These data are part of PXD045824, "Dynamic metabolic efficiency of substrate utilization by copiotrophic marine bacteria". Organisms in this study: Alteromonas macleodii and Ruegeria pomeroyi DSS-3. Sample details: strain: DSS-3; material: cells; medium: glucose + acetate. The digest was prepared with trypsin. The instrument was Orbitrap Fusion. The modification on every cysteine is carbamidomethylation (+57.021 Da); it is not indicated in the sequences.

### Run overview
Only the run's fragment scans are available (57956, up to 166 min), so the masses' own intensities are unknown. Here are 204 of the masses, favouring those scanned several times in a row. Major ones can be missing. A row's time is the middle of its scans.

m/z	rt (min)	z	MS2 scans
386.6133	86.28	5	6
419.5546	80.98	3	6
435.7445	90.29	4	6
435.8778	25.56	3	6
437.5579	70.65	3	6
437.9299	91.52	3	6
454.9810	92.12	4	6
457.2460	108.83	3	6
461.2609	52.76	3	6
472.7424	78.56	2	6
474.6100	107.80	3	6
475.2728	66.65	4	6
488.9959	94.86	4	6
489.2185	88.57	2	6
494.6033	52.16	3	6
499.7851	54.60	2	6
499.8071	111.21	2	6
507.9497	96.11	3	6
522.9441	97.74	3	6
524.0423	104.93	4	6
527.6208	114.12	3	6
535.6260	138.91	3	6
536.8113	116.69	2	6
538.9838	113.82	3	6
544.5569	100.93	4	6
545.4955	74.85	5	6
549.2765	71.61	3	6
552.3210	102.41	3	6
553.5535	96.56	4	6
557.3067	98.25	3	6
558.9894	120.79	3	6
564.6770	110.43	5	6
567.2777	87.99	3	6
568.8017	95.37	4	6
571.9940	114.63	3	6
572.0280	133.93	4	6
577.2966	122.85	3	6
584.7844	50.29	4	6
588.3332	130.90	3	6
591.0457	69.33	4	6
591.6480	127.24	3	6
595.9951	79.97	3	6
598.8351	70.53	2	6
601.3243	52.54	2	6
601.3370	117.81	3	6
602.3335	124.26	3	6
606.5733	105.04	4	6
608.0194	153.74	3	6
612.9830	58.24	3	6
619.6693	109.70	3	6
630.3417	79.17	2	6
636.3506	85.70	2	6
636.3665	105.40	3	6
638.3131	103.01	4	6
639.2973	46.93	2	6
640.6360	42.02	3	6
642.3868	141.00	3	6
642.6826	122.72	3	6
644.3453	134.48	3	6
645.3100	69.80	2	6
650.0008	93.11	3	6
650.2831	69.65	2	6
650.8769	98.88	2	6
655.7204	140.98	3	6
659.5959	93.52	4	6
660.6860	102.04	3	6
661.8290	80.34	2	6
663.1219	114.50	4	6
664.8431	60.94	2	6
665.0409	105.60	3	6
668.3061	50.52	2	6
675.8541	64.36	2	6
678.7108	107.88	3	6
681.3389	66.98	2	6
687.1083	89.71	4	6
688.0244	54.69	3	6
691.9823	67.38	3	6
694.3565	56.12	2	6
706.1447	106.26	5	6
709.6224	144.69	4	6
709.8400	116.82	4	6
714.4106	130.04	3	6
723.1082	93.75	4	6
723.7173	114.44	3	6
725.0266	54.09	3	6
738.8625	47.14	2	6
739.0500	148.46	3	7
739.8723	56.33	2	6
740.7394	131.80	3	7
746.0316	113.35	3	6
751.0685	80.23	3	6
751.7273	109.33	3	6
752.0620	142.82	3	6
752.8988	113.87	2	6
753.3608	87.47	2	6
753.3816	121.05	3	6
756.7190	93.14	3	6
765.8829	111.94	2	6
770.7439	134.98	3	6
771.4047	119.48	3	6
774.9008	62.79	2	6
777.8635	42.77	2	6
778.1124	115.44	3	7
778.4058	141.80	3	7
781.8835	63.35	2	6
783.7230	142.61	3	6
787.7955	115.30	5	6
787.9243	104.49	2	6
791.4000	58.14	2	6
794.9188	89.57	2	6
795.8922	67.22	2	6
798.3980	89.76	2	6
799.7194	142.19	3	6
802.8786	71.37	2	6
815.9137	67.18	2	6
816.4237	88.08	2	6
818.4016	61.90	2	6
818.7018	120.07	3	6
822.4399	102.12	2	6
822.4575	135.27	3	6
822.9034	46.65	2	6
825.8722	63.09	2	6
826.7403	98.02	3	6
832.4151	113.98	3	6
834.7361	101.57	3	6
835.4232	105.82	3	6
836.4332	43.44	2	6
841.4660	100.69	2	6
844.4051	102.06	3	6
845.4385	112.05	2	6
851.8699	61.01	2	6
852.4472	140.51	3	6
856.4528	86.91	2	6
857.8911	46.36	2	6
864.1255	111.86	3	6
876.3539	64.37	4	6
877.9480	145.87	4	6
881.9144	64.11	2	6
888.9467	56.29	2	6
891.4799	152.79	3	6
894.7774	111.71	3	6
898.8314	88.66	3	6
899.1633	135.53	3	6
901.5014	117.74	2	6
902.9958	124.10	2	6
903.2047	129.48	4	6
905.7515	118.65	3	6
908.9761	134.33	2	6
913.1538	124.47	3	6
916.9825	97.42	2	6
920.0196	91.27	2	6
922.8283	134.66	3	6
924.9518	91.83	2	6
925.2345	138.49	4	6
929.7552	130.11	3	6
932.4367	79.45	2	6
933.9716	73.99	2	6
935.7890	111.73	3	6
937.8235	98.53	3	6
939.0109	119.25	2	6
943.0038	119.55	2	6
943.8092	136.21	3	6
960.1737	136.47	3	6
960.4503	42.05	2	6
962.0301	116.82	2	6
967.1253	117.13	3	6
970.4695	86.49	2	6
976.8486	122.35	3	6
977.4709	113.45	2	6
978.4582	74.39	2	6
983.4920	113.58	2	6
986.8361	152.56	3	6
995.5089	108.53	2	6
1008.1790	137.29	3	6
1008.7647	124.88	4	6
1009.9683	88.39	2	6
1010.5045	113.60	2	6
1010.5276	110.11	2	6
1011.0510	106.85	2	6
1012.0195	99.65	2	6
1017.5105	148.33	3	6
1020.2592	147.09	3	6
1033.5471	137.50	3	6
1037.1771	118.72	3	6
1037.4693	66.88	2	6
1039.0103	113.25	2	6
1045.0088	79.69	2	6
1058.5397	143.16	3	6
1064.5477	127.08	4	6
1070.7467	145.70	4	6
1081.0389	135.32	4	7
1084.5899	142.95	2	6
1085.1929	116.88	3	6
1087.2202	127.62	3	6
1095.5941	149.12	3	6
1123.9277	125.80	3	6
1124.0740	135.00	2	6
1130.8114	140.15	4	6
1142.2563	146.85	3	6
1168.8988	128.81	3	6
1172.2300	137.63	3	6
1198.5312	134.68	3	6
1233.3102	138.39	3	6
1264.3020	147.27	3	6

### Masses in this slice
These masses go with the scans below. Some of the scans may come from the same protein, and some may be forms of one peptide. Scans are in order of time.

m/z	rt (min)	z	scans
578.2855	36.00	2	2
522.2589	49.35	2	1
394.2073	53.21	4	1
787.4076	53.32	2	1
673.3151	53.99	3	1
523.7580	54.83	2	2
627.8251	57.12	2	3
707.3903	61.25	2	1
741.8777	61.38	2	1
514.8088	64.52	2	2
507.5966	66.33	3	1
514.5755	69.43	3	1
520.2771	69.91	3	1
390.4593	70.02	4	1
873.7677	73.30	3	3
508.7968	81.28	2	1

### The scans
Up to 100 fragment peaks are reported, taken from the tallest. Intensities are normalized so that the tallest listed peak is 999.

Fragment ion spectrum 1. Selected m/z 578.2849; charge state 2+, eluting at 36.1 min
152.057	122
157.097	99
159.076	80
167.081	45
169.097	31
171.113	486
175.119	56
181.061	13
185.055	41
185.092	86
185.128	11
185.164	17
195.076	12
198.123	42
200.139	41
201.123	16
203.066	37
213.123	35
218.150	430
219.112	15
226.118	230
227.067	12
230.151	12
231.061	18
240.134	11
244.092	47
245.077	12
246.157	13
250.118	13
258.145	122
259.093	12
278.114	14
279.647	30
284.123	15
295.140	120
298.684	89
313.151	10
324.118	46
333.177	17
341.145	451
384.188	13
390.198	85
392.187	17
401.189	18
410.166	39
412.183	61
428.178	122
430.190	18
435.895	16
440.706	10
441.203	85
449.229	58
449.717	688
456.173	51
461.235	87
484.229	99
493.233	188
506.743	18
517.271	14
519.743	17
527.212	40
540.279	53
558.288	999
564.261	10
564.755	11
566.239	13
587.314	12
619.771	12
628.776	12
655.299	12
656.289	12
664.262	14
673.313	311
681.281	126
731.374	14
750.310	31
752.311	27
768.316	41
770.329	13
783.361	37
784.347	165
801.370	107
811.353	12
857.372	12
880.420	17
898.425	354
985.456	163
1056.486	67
Ions assigned: 157.10 -> int(SP-CO) | 159.08 -> int(AS) | 167.08 -> int(SP-H2O) | 169.10 -> int(PA) | 171.11 -> b2 | 185.09 -> int(SP) | 198.12 -> int(PQ-CO) | 200.14 -> y2-H2O | 201.12 -> y2-NH3 | 218.15 -> y2 | 226.12 -> int(PQ) | 230.15 -> a3 | 240.13 -> b3-H2O | 244.09 -> int(QD) | 258.15 -> b3 | 279.65 -> y6^2+ | 284.12 -> int(DPA) | 295.14 -> int(SPQ-H2O) | 313.15 -> int(SPQ) | 333.18 -> y3 | 341.15 -> int(PQD) | 384.19 -> int(ASPQ) | 390.20 -> y4 | 392.19 -> y8-H2O^2+ | 401.19 -> y8^2+ | 412.18 -> int(QDPA) | 428.18 -> int(SPQD) | 441.20 -> y9-NH3^2+ | 449.72 -> y9^2+ | 461.24 -> y5 | 484.23 -> y10-H2O^2+ | 493.23 -> y10^2+ | 519.74 -> y11-H2O^2+ | 540.28 -> y6-H2O | 558.29 -> y6 | 655.30 -> y7-H2O | 656.29 -> y7-NH3 | 673.31 -> y7 | 783.36 -> y8-H2O | 784.35 -> y8-NH3 | 801.37 -> y8 | 880.42 -> y9-H2O | 898.43 -> y9 | 985.46 -> y10 | 1056.49 -> y11
Candidates, best first:
1. VASPQDPAGDAK, 0.99

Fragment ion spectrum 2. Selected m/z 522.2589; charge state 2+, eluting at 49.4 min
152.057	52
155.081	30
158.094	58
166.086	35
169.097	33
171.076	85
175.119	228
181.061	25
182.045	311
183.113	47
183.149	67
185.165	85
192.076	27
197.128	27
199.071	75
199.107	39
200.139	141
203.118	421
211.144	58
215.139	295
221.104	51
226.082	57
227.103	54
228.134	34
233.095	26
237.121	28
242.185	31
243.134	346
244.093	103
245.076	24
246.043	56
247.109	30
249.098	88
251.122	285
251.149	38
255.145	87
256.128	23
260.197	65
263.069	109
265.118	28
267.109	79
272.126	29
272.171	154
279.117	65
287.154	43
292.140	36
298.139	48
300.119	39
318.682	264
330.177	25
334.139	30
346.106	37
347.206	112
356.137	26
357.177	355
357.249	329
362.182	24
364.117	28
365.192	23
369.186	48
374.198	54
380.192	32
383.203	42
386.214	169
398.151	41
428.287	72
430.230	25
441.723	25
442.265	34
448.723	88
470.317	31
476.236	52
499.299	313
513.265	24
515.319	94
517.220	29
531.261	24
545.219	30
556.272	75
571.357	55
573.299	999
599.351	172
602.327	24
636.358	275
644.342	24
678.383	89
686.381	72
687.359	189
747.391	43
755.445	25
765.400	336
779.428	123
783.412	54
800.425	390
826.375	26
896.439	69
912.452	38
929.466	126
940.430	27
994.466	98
Ions assigned: 158.09 -> y1-NH3 | 175.12 -> y1 | 251.12 -> a2 | 255.15 -> y2-NH3 | 272.17 -> y2 | 279.12 -> b2 | 318.68 -> y5^2+ | 362.18 -> int(EHL-H2O) | 365.19 -> int(HLN) | 369.19 -> y3-NH3 | 374.20 -> y6-H2O^2+ | 380.19 -> int(EHL) | 383.20 -> y6^2+ | 386.21 -> y3 | 398.15 -> int(MEH) | 448.72 -> y7^2+ | 499.30 -> y4 | 517.22 -> a4 | 545.22 -> b4 | 636.36 -> y5 | 747.39 -> y6-H2O | 765.40 -> y6 | 896.44 -> y7
Candidates, best first:
1. FMEHLNPR, 0.99
Probable co-eluting peptide: DM[Oxidation]TYSAPLK, charge 2, m/z 521.25; its peaks: 260.20 -> y2 | 263.07 -> b2 | 357.25 -> y3 | 364.12 -> b3 | 428.29 -> y4 | 515.32 -> y5 | 678.38 -> y6 | 779.43 -> y7

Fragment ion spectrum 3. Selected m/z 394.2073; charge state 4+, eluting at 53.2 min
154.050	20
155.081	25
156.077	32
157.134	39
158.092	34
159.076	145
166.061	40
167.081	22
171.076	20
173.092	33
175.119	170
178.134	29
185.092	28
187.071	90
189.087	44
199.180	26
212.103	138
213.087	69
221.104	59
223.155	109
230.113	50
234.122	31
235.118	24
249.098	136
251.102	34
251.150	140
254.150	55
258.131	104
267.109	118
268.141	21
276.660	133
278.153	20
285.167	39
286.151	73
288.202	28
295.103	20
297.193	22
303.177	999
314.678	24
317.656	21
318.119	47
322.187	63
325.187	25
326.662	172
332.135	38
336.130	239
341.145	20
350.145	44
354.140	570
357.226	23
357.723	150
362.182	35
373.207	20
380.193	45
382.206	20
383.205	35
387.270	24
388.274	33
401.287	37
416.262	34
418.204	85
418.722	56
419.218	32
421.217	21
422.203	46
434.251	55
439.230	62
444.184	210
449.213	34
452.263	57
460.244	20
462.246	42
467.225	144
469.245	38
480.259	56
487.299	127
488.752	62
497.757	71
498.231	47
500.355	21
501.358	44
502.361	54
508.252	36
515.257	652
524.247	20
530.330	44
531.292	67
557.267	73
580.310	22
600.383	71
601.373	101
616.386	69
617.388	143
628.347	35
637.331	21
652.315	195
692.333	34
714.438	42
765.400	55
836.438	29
Ions assigned: 155.08 -> int(TA-H2O) | 158.09 -> y1-NH3 | 159.08 -> int(GT) | 173.09 -> int(TA) | 175.12 -> y1 | 185.09 -> int(PD-CO) | 189.09 -> a2 | 212.10 -> int(GTA-H2O) | 213.09 -> int(PD) | 223.16 -> int(HI-CO) | 230.11 -> int(GTA) | 235.12 -> int(HP) | 249.10 -> int(EH-H2O) | 251.15 -> int(HI) | 258.13 -> y4^2+ | 267.11 -> int(EH) | 285.17 -> y2-H2O | 286.15 -> y2-NH3 | 303.18 -> y2 | 317.66 -> y5-H2O^2+ | 322.19 -> int(ALH) | 326.66 -> y5^2+ | 336.13 -> b3-H2O | 341.15 -> int(PDQ) | 350.15 -> int(HPD) | 354.14 -> b3 | 362.18 -> int(EHI-H2O) | 380.19 -> int(EHI) | 383.21 -> y6^2+ | 418.20 -> y3 | 418.72 -> y7^2+ | 439.23 -> a4 | 449.21 -> b4-H2O | 460.24 -> y8-H2O^2+ | 467.23 -> b4 | 469.25 -> y8^2+ | 488.75 -> y9-H2O^2+ | 497.76 -> y9^2+ | 498.23 -> y4-NH3 | 515.26 -> y4 | 580.31 -> b5 | 637.33 -> b6 | 652.32 -> y5 | 765.40 -> y6 | 836.44 -> y7
Candidates, best first:
1. SEHILGTALHPDQR, 0.99

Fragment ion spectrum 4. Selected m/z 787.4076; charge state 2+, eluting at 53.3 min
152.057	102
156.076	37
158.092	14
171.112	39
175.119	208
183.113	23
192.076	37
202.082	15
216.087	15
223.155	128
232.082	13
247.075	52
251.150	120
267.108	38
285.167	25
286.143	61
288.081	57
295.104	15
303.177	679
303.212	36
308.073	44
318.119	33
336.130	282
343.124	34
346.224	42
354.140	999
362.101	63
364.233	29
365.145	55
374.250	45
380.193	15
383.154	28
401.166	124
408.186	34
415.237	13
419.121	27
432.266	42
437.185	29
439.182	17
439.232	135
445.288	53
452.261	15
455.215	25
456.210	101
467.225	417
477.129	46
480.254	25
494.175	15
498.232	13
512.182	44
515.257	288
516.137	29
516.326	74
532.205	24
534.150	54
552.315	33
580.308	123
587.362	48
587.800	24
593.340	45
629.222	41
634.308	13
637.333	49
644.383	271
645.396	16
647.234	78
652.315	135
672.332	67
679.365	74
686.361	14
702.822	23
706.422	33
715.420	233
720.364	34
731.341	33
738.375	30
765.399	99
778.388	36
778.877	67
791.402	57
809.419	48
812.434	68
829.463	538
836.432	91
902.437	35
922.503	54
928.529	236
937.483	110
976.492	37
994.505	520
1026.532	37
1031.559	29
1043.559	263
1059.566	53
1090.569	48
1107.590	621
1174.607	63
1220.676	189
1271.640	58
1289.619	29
Same neutral mass as scan 3, in a different charge state and at about the same time. Shared peaks include scan 3's b5, b6, y1, y2, y4, y5, y6 and y7.
Ions assigned: 158.09 -> y1-NH3 | 175.12 -> y1 | 223.16 -> int(HI-CO) | 251.15 -> int(HI) | 267.11 -> int(EH) | 285.17 -> y2-H2O | 303.18 -> y2 | 336.13 -> b3-H2O | 354.14 -> b3 | 364.23 -> int(HIL) | 380.19 -> int(EHI) | 439.23 -> a4 | 467.23 -> b4 | 498.23 -> y4-NH3 | 515.26 -> y4 | 552.32 -> a5 | 580.31 -> b5 | 634.31 -> y5-H2O | 637.33 -> b6 | 652.32 -> y5 | 679.37 -> y12^2+ | 720.36 -> b7-H2O | 738.38 -> b7 | 765.40 -> y6 | 791.40 -> b8-H2O | 809.42 -> b8 | 836.43 -> y7 | 922.50 -> b9 | 937.48 -> y8 | 976.49 -> y9-H2O | 994.51 -> y9 | 1031.56 -> a10 | 1059.57 -> b10 | 1090.57 -> y10-NH3 | 1107.59 -> y10 | 1220.68 -> y11 | 1271.64 -> b12
Candidates, best first:
1. SEHILGTALHPDQR, 0.99
Probable co-eluting peptide: LGDDMDVNAGAAAAKR, charge 2, m/z 787.88; its peaks: 171.11 -> b2 | 303.21 -> y2 | 374.25 -> y3 | 401.17 -> b4 | 445.29 -> y4 | 516.33 -> y5 | 532.21 -> b5 | 587.36 -> y6 | 644.38 -> y7 | 647.23 -> b6 | 715.42 -> y8 | 829.46 -> y9 | 928.53 -> y10 | 1043.56 -> y11 | 1174.61 -> y12 | 1289.62 -> y13

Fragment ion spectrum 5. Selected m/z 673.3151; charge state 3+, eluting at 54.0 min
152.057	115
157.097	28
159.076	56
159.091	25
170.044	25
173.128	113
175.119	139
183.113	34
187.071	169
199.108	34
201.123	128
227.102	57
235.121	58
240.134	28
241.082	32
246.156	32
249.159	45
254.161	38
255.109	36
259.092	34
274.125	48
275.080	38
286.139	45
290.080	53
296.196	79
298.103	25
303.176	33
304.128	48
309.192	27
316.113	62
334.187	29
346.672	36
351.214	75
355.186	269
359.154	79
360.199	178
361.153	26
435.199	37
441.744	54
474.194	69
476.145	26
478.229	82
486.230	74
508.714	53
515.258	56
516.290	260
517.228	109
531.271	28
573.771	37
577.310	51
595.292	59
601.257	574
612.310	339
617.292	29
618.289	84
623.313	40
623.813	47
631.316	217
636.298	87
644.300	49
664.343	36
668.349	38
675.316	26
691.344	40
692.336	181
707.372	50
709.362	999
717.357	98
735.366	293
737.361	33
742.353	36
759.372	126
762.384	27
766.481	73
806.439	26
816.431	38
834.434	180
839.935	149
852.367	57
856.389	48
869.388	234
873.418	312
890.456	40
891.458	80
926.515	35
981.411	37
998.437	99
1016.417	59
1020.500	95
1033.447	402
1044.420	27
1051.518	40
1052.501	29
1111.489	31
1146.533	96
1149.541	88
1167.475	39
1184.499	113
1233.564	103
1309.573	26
Ions assigned: 157.10 -> int(VG) | 159.08 -> int(GT) | 183.11 -> b2-NH3 | 187.07 -> int(GE) | 199.11 -> int(PE-CO) | 227.10 -> int(PE) | 241.08 -> int(EE-H2O) | 254.16 -> int(PR) | 259.09 -> int(EE) | 286.14 -> int(VGE) | 290.08 -> int(EC) | 298.10 -> int(GEE-H2O) | 316.11 -> int(GEE) | 346.67 -> y6-NH3^2+ | 351.21 -> int(PPR) | 355.19 -> y6^2+ | 359.15 -> y3 | 435.20 -> y7^2+ | 476.15 -> int(GEEC) | 478.23 -> b4 | 515.26 -> y4 | 577.31 -> int(PPRPE) | 612.31 -> y5 | 618.29 -> b6-H2O | 636.30 -> b6 | 692.34 -> y6-NH3 | 707.37 -> a7 | 709.36 -> y6 | 717.36 -> b7-H2O | 735.37 -> b7 | 806.44 -> a8 | 816.43 -> b8-H2O | 834.43 -> b8 | 852.37 -> y7-NH3 | 869.39 -> y7 | 891.46 -> b9 | 981.41 -> y8-NH3 | 998.44 -> y8 | 1020.50 -> b10 | 1149.54 -> b11 | 1167.48 -> y10-NH3 | 1184.50 -> y10 | 1309.57 -> b12
Candidates, best first:
1. KAYDGTVVGEECPPRPEN, 0.99
Probable co-eluting peptide: ISICNQDGVGGAR, charge 2, m/z 673.83; its peaks: 175.12 -> y1 | 201.12 -> b2 | 246.16 -> y2 | 303.18 -> y3 | 360.20 -> y4 | 516.29 -> y6 | 631.32 -> y7 | 759.37 -> y8 | 873.42 -> y9 | 1033.45 -> y10 | 1146.53 -> y11 | 1233.56 -> y12

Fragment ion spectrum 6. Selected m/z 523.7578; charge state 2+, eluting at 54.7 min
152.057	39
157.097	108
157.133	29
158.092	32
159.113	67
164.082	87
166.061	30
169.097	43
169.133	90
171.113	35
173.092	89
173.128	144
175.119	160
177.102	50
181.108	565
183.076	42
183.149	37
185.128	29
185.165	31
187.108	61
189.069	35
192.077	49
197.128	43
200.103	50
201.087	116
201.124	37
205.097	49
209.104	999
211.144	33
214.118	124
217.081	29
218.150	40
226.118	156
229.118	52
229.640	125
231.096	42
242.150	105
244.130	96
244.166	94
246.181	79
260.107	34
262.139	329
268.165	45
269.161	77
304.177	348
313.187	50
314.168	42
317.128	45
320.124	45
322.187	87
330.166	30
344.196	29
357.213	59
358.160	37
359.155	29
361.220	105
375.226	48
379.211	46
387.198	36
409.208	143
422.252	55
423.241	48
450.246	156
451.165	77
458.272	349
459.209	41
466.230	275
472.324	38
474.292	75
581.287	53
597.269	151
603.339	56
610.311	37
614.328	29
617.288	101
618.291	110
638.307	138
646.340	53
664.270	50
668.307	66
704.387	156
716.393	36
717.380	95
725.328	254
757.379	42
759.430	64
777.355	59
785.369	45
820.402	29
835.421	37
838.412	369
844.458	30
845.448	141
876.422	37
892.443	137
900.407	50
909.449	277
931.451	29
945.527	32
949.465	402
Ions assigned: 157.13 -> int(AL-CO) | 171.11 -> int(LG) | 177.10 -> int(GF-CO) | 181.11 -> a2 | 185.13 -> int(AL) | 189.07 -> int(MG) | 205.10 -> int(GF) | 209.10 -> b2 | 242.15 -> int(ALG) | 244.13 -> y2-H2O | 260.11 -> int(GAM) | 262.14 -> y2 | 304.18 -> b3-H2O | 313.19 -> int(ALGA) | 317.13 -> int(GAMG) | 320.12 -> int(GFD) | 322.19 -> b3 | 379.21 -> b4 | 409.21 -> y3 | 422.25 -> a5 | 450.25 -> b5 | 451.17 -> int(MGFD) | 466.23 -> y4 | 581.29 -> b6 | 597.27 -> y5 | 610.31 -> a7 | 638.31 -> b7 | 668.31 -> y6 | 725.33 -> y7 | 757.38 -> a8 | 785.37 -> b8 | 820.40 -> y8-H2O | 838.41 -> y8 | 900.41 -> b9 | 909.45 -> y9
Candidates, best first:
1. HALGAMGFDK, 0.99

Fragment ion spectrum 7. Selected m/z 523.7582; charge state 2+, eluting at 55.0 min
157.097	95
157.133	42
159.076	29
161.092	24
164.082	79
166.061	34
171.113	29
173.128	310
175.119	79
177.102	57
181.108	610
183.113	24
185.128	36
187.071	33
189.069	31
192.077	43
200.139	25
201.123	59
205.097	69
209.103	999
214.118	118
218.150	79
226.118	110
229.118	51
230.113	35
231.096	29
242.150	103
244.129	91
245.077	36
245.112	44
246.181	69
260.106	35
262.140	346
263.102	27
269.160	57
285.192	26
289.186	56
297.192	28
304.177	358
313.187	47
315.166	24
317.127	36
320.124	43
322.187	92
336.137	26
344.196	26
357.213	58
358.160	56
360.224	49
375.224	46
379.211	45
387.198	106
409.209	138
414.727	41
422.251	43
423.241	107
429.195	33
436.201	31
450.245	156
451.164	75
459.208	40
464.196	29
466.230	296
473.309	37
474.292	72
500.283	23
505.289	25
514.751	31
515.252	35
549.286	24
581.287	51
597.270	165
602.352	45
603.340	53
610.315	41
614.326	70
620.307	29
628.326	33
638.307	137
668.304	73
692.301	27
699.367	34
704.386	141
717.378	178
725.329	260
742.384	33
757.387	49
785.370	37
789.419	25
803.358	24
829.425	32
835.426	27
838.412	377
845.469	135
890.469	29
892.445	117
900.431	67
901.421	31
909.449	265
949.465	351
Same precursor as scan 6 and at about the same time. Recurring here: scan 6's y2, y3, y4, y5, y6, y7, y8 and y9.
Ions assigned: 157.13 -> int(AL-CO) | 171.11 -> int(LG) | 177.10 -> int(GF-CO) | 181.11 -> a2 | 185.13 -> int(AL) | 189.07 -> int(MG) | 205.10 -> int(GF) | 209.10 -> b2 | 242.15 -> int(ALG) | 244.13 -> y2-H2O | 245.11 -> y2-NH3 | 260.11 -> int(GAM) | 262.14 -> y2 | 263.10 -> int(FD) | 304.18 -> b3-H2O | 313.19 -> int(ALGA) | 317.13 -> int(GAMG) | 320.12 -> int(GFD) | 322.19 -> b3 | 336.14 -> int(MGF) | 379.21 -> b4 | 409.21 -> y3 | 422.25 -> a5 | 450.25 -> b5 | 451.16 -> int(MGFD) | 466.23 -> y4 | 514.75 -> parent-H2O^2+ | 515.25 -> parent-H2O^2+ 13C | 581.29 -> b6 | 597.27 -> y5 | 610.32 -> a7 | 638.31 -> b7 | 668.30 -> y6 | 725.33 -> y7 | 785.37 -> b8 | 838.41 -> y8 | 909.45 -> y9
Candidates, best first:
1. HALGAMGFDK, 0.99

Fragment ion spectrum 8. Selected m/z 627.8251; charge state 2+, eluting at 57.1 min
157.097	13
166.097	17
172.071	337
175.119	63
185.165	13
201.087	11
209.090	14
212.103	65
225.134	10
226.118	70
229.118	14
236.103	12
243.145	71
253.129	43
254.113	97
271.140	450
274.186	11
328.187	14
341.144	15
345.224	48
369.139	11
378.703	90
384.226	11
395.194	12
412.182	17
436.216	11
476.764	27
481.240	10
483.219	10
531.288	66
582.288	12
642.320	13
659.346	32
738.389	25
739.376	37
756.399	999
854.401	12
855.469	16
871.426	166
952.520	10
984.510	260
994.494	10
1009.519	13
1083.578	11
Ions assigned: 157.10 -> int(GV) | 172.07 -> b2 | 175.12 -> y1 | 201.09 -> int(EA) | 226.12 -> int(PQ) | 229.12 -> int(LD) | 243.15 -> a3 | 253.13 -> b3-H2O | 254.11 -> b3-NH3 | 271.14 -> b3 | 274.19 -> y2 | 328.19 -> int(VLD) | 341.14 -> int(DPQ) | 345.22 -> y3 | 378.70 -> y7^2+ | 384.23 -> b4 | 412.18 -> int(PQGE) | 436.22 -> y8^2+ | 481.24 -> b5-H2O | 483.22 -> int(PQGEA) | 531.29 -> y5 | 582.29 -> int(PQGEAV) | 642.32 -> y6-NH3 | 659.35 -> y6 | 738.39 -> y7-H2O | 739.38 -> y7-NH3 | 756.40 -> y7 | 854.40 -> y8-NH3 | 871.43 -> y8 | 984.51 -> y9 | 1083.58 -> y10
Candidates, best first:
1. NGVLDPQGEAVR, 0.99

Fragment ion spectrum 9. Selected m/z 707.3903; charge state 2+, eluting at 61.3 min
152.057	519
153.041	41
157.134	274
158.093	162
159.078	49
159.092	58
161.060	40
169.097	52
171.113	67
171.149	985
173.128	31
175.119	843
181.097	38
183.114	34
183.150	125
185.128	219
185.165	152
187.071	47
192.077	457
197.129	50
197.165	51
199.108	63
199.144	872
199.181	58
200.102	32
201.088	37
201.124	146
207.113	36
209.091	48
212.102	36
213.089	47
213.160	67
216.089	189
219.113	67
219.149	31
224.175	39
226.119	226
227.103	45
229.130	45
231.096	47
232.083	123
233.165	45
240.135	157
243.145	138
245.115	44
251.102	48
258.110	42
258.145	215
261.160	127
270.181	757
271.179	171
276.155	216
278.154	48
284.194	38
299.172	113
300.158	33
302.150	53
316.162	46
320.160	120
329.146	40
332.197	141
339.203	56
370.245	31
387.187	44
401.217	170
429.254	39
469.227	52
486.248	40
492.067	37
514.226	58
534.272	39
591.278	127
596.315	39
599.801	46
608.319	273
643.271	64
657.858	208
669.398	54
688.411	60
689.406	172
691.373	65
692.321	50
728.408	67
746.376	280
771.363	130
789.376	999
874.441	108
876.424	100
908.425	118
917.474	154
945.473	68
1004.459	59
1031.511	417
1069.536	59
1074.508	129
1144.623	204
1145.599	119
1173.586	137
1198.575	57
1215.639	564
Ions assigned: 157.13 -> int(AL-CO) | 159.09 -> imm(W) | 171.11 -> int(VA) | 171.15 -> a2 | 181.10 -> int(PT-H2O) | 185.13 -> int(AL) | 199.11 -> int(PT) | 199.14 -> b2 | 243.15 -> int(NK) | 258.15 -> y2-H2O | 270.18 -> b3 | 276.16 -> y2 | 284.19 -> int(VAL) | 299.17 -> int(ALN) | 387.19 -> y3-H2O | 514.23 -> int(PTWE) | 591.28 -> y4 | 599.80 -> y10-NH3^2+ | 608.32 -> y10^2+ | 643.27 -> int(PTWEE) | 657.86 -> y11^2+ | 692.32 -> y5 | 771.36 -> y6-H2O | 789.38 -> y6 | 917.47 -> y7 | 1031.51 -> y8 | 1215.64 -> y10
Candidates, best first:
1. VVALNKPTWEEK, 0.99

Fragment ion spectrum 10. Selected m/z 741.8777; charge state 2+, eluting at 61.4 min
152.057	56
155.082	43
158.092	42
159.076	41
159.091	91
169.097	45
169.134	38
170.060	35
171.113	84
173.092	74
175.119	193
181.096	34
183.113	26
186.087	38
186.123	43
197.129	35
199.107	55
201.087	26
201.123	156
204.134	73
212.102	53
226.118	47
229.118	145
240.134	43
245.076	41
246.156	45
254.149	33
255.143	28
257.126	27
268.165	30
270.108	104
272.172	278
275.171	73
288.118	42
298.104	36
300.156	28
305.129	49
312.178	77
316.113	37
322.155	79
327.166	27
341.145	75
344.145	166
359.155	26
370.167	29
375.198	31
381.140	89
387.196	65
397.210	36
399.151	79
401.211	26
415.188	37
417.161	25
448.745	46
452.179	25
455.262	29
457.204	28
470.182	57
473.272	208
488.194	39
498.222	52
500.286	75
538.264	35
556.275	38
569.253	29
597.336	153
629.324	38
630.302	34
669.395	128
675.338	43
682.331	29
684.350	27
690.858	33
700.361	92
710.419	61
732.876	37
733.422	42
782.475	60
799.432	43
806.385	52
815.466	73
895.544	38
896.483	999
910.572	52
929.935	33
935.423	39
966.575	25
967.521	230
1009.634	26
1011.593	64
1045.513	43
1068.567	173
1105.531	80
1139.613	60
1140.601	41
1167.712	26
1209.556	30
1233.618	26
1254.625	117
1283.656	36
Ions assigned: 155.08 -> int(AT-H2O) | 158.09 -> y1-NH3 | 169.10 -> int(AP) | 169.13 -> int(PV-CO) | 171.11 -> int(VA) | 173.09 -> int(AT) | 175.12 -> y1 | 197.13 -> int(PV) | 201.09 -> int(AE) | 201.12 -> a2 | 229.12 -> b2 | 245.08 -> int(ED) | 255.14 -> y2-NH3 | 268.17 -> int(APV) | 270.11 -> int(DAT-H2O) | 272.17 -> y2 | 288.12 -> int(DAT) | 298.10 -> int(EDA-H2O) | 300.16 -> int(VAE) | 316.11 -> int(EDA) | 344.15 -> b3 | 359.16 -> int(DATA) | 397.21 -> int(PVAE) | 401.21 -> y3 | 417.16 -> int(EDAT) | 448.75 -> y8^2+ | 498.22 -> b5-H2O | 500.29 -> y4 | 569.25 -> b6-H2O | 629.32 -> y5 | 700.36 -> y6 | 732.88 -> parent-H2O^2+ | 799.43 -> y7 | 896.48 -> y8 | 967.52 -> y9 | 1068.57 -> y10 | 1139.61 -> y11 | 1254.63 -> y12
Candidates, best first:
1. VEDATAPVAEVEPR, 0.99
Probable co-eluting peptide: GTASGTVKLPVPTAGK, charge 2, m/z 742.43; its peaks: 159.08 -> b2 | 204.13 -> y2 | 275.17 -> y3 | 473.27 -> y5 | 669.40 -> y7 | 782.48 -> y8 | 815.47 -> b9 | 910.57 -> y9 | 1009.63 -> y10 | 1167.71 -> y12

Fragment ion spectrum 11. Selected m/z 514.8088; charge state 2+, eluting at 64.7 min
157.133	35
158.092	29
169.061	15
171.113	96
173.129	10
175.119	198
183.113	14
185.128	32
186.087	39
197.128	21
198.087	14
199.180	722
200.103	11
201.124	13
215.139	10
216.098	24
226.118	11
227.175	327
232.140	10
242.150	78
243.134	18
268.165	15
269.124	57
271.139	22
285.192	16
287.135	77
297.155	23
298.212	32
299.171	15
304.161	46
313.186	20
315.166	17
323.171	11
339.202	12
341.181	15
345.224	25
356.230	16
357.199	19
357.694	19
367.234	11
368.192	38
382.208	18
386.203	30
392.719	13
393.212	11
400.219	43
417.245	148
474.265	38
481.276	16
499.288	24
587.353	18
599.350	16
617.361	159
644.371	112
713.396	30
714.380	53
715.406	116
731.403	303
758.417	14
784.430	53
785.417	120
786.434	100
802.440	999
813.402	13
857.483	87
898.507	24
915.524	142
Ions assigned: 157.13 -> int(LA-CO) | 158.09 -> y1-NH3 | 173.13 -> int(TV-CO) | 175.12 -> y1 | 183.11 -> int(TV-H2O) | 185.13 -> int(LA) | 186.09 -> int(AN) | 198.09 -> int(NT-H2O) | 199.18 -> a2 | 201.12 -> int(TV) | 215.14 -> int(IE-CO) | 216.10 -> int(NT) | 227.18 -> b2 | 243.13 -> int(IE) | 287.14 -> y2-NH3 | 297.16 -> int(NTV-H2O) | 298.21 -> b3 | 299.17 -> int(LAN) | 304.16 -> y2 | 315.17 -> int(NTV) | 357.20 -> y6-H2O^2+ | 357.69 -> y6-NH3^2+ | 386.20 -> int(ANTV) | 392.72 -> y7-H2O^2+ | 393.21 -> y7-NH3^2+ | 400.22 -> y3-NH3 | 417.25 -> y3 | 499.29 -> y4-NH3 | 599.35 -> y5-H2O | 617.36 -> y5 | 713.40 -> y6-H2O | 714.38 -> y6-NH3 | 731.40 -> y6 | 784.43 -> y7-H2O | 785.42 -> y7-NH3 | 802.44 -> y7 | 915.52 -> y8
Candidates, best first:
1. LLANTVIER, 0.99

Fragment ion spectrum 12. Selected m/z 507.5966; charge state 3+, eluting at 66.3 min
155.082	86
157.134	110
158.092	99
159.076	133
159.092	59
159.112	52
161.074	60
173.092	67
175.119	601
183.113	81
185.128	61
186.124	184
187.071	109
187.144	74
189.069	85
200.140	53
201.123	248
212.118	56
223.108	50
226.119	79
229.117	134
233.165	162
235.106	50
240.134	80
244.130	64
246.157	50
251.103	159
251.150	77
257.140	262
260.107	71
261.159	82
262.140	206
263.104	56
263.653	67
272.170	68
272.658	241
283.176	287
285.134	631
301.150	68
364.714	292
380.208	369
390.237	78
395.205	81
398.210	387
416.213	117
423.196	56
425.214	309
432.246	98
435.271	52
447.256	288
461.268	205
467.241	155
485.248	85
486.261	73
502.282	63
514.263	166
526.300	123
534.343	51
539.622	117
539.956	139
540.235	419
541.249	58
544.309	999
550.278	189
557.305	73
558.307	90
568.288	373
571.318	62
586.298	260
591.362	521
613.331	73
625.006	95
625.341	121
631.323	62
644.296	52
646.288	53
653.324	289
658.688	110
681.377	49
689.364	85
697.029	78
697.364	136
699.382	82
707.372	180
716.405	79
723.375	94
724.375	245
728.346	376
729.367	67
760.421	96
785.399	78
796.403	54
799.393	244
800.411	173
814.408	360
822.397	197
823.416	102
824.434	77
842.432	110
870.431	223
Ions assigned: 244.13 -> y2-H2O | 257.14 -> a2 | 262.14 -> y2 | 263.65 -> y5-H2O^2+ | 272.66 -> y5^2+ | 283.18 -> int(PGK) | 285.13 -> b2 | 301.15 -> int(GKD) | 380.21 -> b3-H2O | 390.24 -> y3 | 447.26 -> y4 | 467.24 -> b4-H2O | 485.25 -> b4 | 526.30 -> y5-H2O | 544.31 -> y5 | 558.31 -> a5 | 568.29 -> b5-H2O | 586.30 -> b5 | 681.38 -> b6-H2O | 689.36 -> y6-H2O | 699.38 -> b6 | 707.37 -> y6 | 796.40 -> b7-H2O | 814.41 -> b7 | 822.40 -> y7
Candidates, best first:
1. HFLSTIDYPGKDK, 0.99

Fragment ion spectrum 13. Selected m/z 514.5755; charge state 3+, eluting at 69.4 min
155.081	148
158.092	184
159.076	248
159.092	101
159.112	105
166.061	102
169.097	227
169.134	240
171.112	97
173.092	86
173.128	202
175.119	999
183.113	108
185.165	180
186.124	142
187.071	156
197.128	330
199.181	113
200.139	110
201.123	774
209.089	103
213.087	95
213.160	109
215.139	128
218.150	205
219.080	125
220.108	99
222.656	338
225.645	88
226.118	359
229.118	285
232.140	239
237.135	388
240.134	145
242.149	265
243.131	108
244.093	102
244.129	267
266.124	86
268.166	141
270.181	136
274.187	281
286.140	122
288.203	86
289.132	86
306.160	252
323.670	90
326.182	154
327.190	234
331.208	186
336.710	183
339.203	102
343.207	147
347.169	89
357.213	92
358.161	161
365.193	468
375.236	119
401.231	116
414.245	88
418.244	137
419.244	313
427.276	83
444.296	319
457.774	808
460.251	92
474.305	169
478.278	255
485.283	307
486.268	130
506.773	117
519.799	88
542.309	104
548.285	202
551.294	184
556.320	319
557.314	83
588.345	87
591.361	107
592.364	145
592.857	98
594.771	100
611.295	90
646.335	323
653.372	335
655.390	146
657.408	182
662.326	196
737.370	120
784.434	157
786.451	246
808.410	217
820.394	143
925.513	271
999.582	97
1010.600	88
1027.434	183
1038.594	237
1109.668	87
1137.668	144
Ions assigned: 159.08 -> b2 | 159.09 -> imm(W) | 200.14 -> y2-H2O | 201.12 -> y2-NH3 | 218.15 -> y2 | 306.16 -> y5^2+ | 611.30 -> y5 | 1027.43 -> y8
Candidates, best first:
1. ASLDKWDDYTEAK, 0.90

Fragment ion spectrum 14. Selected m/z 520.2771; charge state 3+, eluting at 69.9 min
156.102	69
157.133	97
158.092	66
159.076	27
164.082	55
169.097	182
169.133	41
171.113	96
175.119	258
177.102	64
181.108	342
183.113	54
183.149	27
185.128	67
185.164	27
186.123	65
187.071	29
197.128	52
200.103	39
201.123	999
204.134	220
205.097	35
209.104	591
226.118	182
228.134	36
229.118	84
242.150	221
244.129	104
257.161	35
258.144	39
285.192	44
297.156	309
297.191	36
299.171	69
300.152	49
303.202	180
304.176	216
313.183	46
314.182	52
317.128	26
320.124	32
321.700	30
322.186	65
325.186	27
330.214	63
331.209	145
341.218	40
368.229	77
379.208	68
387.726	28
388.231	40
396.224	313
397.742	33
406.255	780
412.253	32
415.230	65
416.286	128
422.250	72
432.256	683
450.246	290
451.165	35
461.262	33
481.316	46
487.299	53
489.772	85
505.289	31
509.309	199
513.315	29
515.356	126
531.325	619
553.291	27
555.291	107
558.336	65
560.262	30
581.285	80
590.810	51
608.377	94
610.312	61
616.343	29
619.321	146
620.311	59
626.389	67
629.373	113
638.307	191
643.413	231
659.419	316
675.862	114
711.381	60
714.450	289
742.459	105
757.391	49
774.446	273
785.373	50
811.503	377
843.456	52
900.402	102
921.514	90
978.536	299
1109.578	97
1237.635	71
Against scan 7, the neutral mass is about 512.31 Da heavier. Shared peaks include that scan's b2, b3, b4, b5, b6, b7 and b8. Moved by the same mass: that scan's y2 to 774.45 (y7 here), y3 to 921.51 (y8 here), y4 to 978.54 (y9 here), y5 to 1109.58 (y10 here), y7 to 1237.64 (y12 here).
Ions assigned: 157.13 -> int(AL-CO) | 158.09 -> y1-NH3 | 159.08 -> int(TG) | 171.11 -> int(LG) | 175.12 -> y1 | 177.10 -> int(GF-CO) | 181.11 -> a2 | 183.11 -> int(VT-H2O) | 185.13 -> int(AL) | 201.12 -> int(VT) | 205.10 -> int(GF) | 209.10 -> b2 | 242.15 -> int(ALG) | 244.13 -> int(DK) | 257.16 -> y2-NH3 | 258.14 -> int(VTG) | 304.18 -> b3-H2O | 314.18 -> y3-NH3 | 317.13 -> int(GAMG) | 320.12 -> int(GFD) | 321.70 -> y6-NH3^2+ | 322.19 -> b3 | 330.21 -> y6^2+ | 331.21 -> y3 | 379.21 -> b4 | 387.73 -> y7^2+ | 415.23 -> y4-NH3 | 422.25 -> a5 | 432.26 -> y4 | 450.25 -> b5 | 451.17 -> int(MGFD) | 461.26 -> y8^2+ | 489.77 -> y9^2+ | 513.32 -> y5-H2O | 531.33 -> y5 | 553.29 -> a6 | 555.29 -> y10^2+ | 581.29 -> b6 | 590.81 -> y11^2+ | 610.31 -> y12-H2O^2+ | 619.32 -> y12^2+ | 638.31 -> b7 | 659.42 -> y6 | 675.86 -> y13^2+ | 711.38 -> y14^2+ | 774.45 -> y7 | 785.37 -> b8 | 900.40 -> b9 | 921.51 -> y8 | 978.54 -> y9 | 1109.58 -> y10 | 1237.64 -> y12
Candidates, best first:
1. HALGAMGFDKVTGVR, 0.99

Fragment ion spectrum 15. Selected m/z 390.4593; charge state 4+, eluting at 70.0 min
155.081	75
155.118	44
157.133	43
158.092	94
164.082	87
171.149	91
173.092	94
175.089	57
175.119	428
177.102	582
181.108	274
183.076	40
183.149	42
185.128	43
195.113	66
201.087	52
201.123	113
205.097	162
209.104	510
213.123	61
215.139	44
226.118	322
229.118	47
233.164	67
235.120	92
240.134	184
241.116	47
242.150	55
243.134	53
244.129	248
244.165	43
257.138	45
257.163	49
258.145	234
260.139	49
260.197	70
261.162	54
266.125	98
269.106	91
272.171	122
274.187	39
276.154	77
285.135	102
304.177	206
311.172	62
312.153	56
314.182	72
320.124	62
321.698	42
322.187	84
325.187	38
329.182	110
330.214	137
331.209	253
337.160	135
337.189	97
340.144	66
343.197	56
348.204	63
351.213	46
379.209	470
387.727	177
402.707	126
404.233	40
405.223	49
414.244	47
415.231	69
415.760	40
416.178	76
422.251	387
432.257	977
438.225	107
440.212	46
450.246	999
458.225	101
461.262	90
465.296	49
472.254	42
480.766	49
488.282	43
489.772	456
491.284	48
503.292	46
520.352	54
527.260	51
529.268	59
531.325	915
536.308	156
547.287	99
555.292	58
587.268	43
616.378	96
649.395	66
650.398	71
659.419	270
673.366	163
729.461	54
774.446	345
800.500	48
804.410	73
Same neutral mass as scan 14, at another charge and at about the same time. Recurring here: scan 14's y5, y6, y6^2+, y7, y7^2+, y8^2+, y9^2+ and y10^2+.
Ions assigned: 157.13 -> int(AL-CO) | 158.09 -> y1-NH3 | 175.12 -> y1 | 177.10 -> int(GF-CO) | 181.11 -> a2 | 185.13 -> int(AL) | 201.12 -> int(VT) | 205.10 -> int(GF) | 209.10 -> b2 | 242.15 -> int(ALG) | 244.13 -> int(DK) | 257.16 -> y2-NH3 | 274.19 -> y2 | 304.18 -> b3-H2O | 314.18 -> y3-NH3 | 320.12 -> int(GFD) | 321.70 -> y6-NH3^2+ | 322.19 -> b3 | 330.21 -> y6^2+ | 331.21 -> y3 | 343.20 -> int(DKV) | 351.21 -> a4 | 379.21 -> b4 | 387.73 -> y7^2+ | 414.24 -> y4-H2O | 415.23 -> y4-NH3 | 422.25 -> a5 | 432.26 -> y4 | 450.25 -> b5 | 461.26 -> y8^2+ | 480.77 -> y9-H2O^2+ | 489.77 -> y9^2+ | 531.33 -> y5 | 555.29 -> y10^2+ | 659.42 -> y6 | 774.45 -> y7
Candidates, best first:
1. HALGAMGFDKVTGVR, 0.99
Probable co-eluting peptide: KEAEETAMHFLEK, charge 4, m/z 391.44; its peaks: 258.15 -> b2 | 276.15 -> y2 | 329.18 -> b3 | 458.23 -> b4 | 536.31 -> y4 | 587.27 -> b5 | 673.37 -> y5 | 804.41 -> y6

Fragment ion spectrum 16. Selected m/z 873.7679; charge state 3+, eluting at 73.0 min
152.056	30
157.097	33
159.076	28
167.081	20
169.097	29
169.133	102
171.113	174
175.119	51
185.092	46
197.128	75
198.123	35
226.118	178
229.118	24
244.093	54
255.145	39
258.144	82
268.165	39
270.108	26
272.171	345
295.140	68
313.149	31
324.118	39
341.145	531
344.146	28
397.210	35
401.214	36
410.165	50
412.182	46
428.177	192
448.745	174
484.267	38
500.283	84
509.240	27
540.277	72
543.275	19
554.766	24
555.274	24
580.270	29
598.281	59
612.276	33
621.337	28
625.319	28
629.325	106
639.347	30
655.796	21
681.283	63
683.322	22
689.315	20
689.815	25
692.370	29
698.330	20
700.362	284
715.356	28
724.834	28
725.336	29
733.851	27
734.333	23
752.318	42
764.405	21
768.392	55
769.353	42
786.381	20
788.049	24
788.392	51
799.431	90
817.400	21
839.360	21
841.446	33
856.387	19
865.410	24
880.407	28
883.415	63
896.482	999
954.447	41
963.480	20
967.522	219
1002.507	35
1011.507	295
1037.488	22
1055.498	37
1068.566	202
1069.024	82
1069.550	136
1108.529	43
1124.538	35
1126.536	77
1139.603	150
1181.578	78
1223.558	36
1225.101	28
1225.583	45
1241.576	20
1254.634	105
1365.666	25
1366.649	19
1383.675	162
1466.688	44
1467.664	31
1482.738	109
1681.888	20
Against scan 10, this peptide measures about 1136.54 Da heavier. Shared peaks include that scan's y6, y7, y8, y8^2+, y9, y10, y11 and y12. Moved by the same mass: that scan's b2 to 1365.67 (b14 here).
Ions assigned: 157.10 -> int(SP-CO) | 159.08 -> int(AS) | 167.08 -> int(SP-H2O) | 169.10 -> int(PA) | 169.13 -> int(PV-CO) | 171.11 -> b2 | 175.12 -> y1 | 185.09 -> int(SP) | 197.13 -> int(PV) | 198.12 -> int(PQ-CO) | 226.12 -> int(PQ) | 229.12 -> int(VE) | 244.09 -> int(QD) | 255.15 -> y2-NH3 | 258.14 -> b3 | 268.17 -> int(APV) | 272.17 -> y2 | 295.14 -> int(SPQ-H2O) | 313.15 -> int(SPQ) | 341.15 -> int(PQD) | 344.15 -> int(VED) | 397.21 -> int(PVAE) | 401.21 -> y3 | 412.18 -> int(QDPA) | 428.18 -> int(SPQD) | 448.75 -> y8^2+ | 484.27 -> y9^2+ | 500.28 -> y4 | 540.28 -> int(PAGDAK) | 580.27 -> b6-H2O | 598.28 -> b6 | 625.32 -> int(PVAEVE) | 629.33 -> y5 | 700.36 -> y6 | 799.43 -> y7 | 841.45 -> y16^2+ | 896.48 -> y8 | 967.52 -> y9 | 1002.51 -> y20-H2O^2+ | 1011.51 -> y20^2+ | 1068.57 -> y10 | 1069.02 -> y21^2+ | 1124.54 -> y22-NH3^2+ | 1139.60 -> y11 | 1181.58 -> y23^2+ | 1225.10 -> y24^2+ | 1254.63 -> y12 | 1365.67 -> b14 | 1366.65 -> y13-NH3 | 1383.68 -> y13 | 1482.74 -> y14 | 1681.89 -> y16
Candidates, best first:
1. VASPQDPAGDAKVEDATAPVAEVEPR, 0.99

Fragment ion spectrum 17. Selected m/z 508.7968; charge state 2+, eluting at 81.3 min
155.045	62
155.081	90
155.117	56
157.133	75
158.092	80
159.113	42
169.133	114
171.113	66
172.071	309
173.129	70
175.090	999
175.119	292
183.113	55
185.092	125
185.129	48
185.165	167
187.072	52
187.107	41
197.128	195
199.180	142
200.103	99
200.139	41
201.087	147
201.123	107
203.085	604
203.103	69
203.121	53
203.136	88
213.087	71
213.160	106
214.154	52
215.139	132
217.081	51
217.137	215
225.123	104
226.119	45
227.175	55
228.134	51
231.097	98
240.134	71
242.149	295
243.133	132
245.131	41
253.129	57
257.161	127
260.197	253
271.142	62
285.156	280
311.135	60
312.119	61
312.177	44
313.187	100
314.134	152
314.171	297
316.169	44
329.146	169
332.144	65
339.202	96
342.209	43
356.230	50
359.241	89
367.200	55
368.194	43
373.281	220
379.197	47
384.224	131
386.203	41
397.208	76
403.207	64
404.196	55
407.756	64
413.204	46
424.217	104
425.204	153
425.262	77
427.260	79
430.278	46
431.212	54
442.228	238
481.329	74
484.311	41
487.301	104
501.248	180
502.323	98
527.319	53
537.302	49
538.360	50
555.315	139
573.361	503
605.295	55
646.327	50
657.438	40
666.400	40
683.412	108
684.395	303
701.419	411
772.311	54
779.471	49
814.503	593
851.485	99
Ions assigned: 175.09 -> a2 | 203.09 -> b2 | 260.20 -> y2 | 311.14 -> int(QAE-H2O) | 313.19 -> int(LQA) | 314.17 -> int(AEL) | 316.17 -> b3 | 329.15 -> int(QAE) | 342.21 -> y6-H2O^2+ | 373.28 -> y3 | 407.76 -> y7^2+ | 442.23 -> int(LQAE) | 484.31 -> y4-H2O | 502.32 -> y4 | 573.36 -> y5 | 683.41 -> y6-H2O | 684.40 -> y6-NH3 | 701.42 -> y6 | 814.50 -> y7
Candidates, best first:
1. AMLQAELLK, 0.90

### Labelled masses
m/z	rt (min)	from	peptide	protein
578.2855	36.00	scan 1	VASPQDPAGDAK	ppk2
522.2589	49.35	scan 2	FMEHLNPR	ppk2
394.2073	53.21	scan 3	SEHILGTALHPDQR	ppk2
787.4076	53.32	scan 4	SEHILGTALHPDQR	ppk2
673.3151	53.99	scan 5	KAYDGTVVGEECPPRPEN	Signal transduction (V5UZD3)
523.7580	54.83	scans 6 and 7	HALGAMGFDK	purS
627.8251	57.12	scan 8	NGVLDPQGEAVR	purS
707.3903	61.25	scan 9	VVALNKPTWEEK	ppk2
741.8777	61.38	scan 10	VEDATAPVAEVEPR	ppk2
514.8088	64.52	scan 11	LLANTVIER	purS
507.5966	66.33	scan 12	HFLSTIDYPGKDK	ppk2
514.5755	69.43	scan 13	ASLDKWDDYTEAK	ppk2
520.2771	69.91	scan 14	HALGAMGFDKVTGVR	purS
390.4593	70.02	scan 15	HALGAMGFDKVTGVR	purS
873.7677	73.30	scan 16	VASPQDPAGDAKVEDATAPVAEVEPR	ppk2
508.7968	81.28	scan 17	AMLQAELLK	ppk2

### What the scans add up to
- Scans 1, 2, 3, 4, 9, 10, 12, 13, 16 and 17: 9 peptides of NDP-polyphosphate phosphotransferase 2 (ppk2, Q5LU04). These scans cover residues 27-52, 90-98, 129-136, 140-151, 250-262, 294-306 and 327-340 of its 344 residues.
- Scans 6, 7, 8, 11, 14 and 15: 4 peptides of Phosphoribosylformylglycinamidine synthase subunit PurS (purS, Q5LS80). These scans cover residues 11-37 and 62-70 of its 76 residues.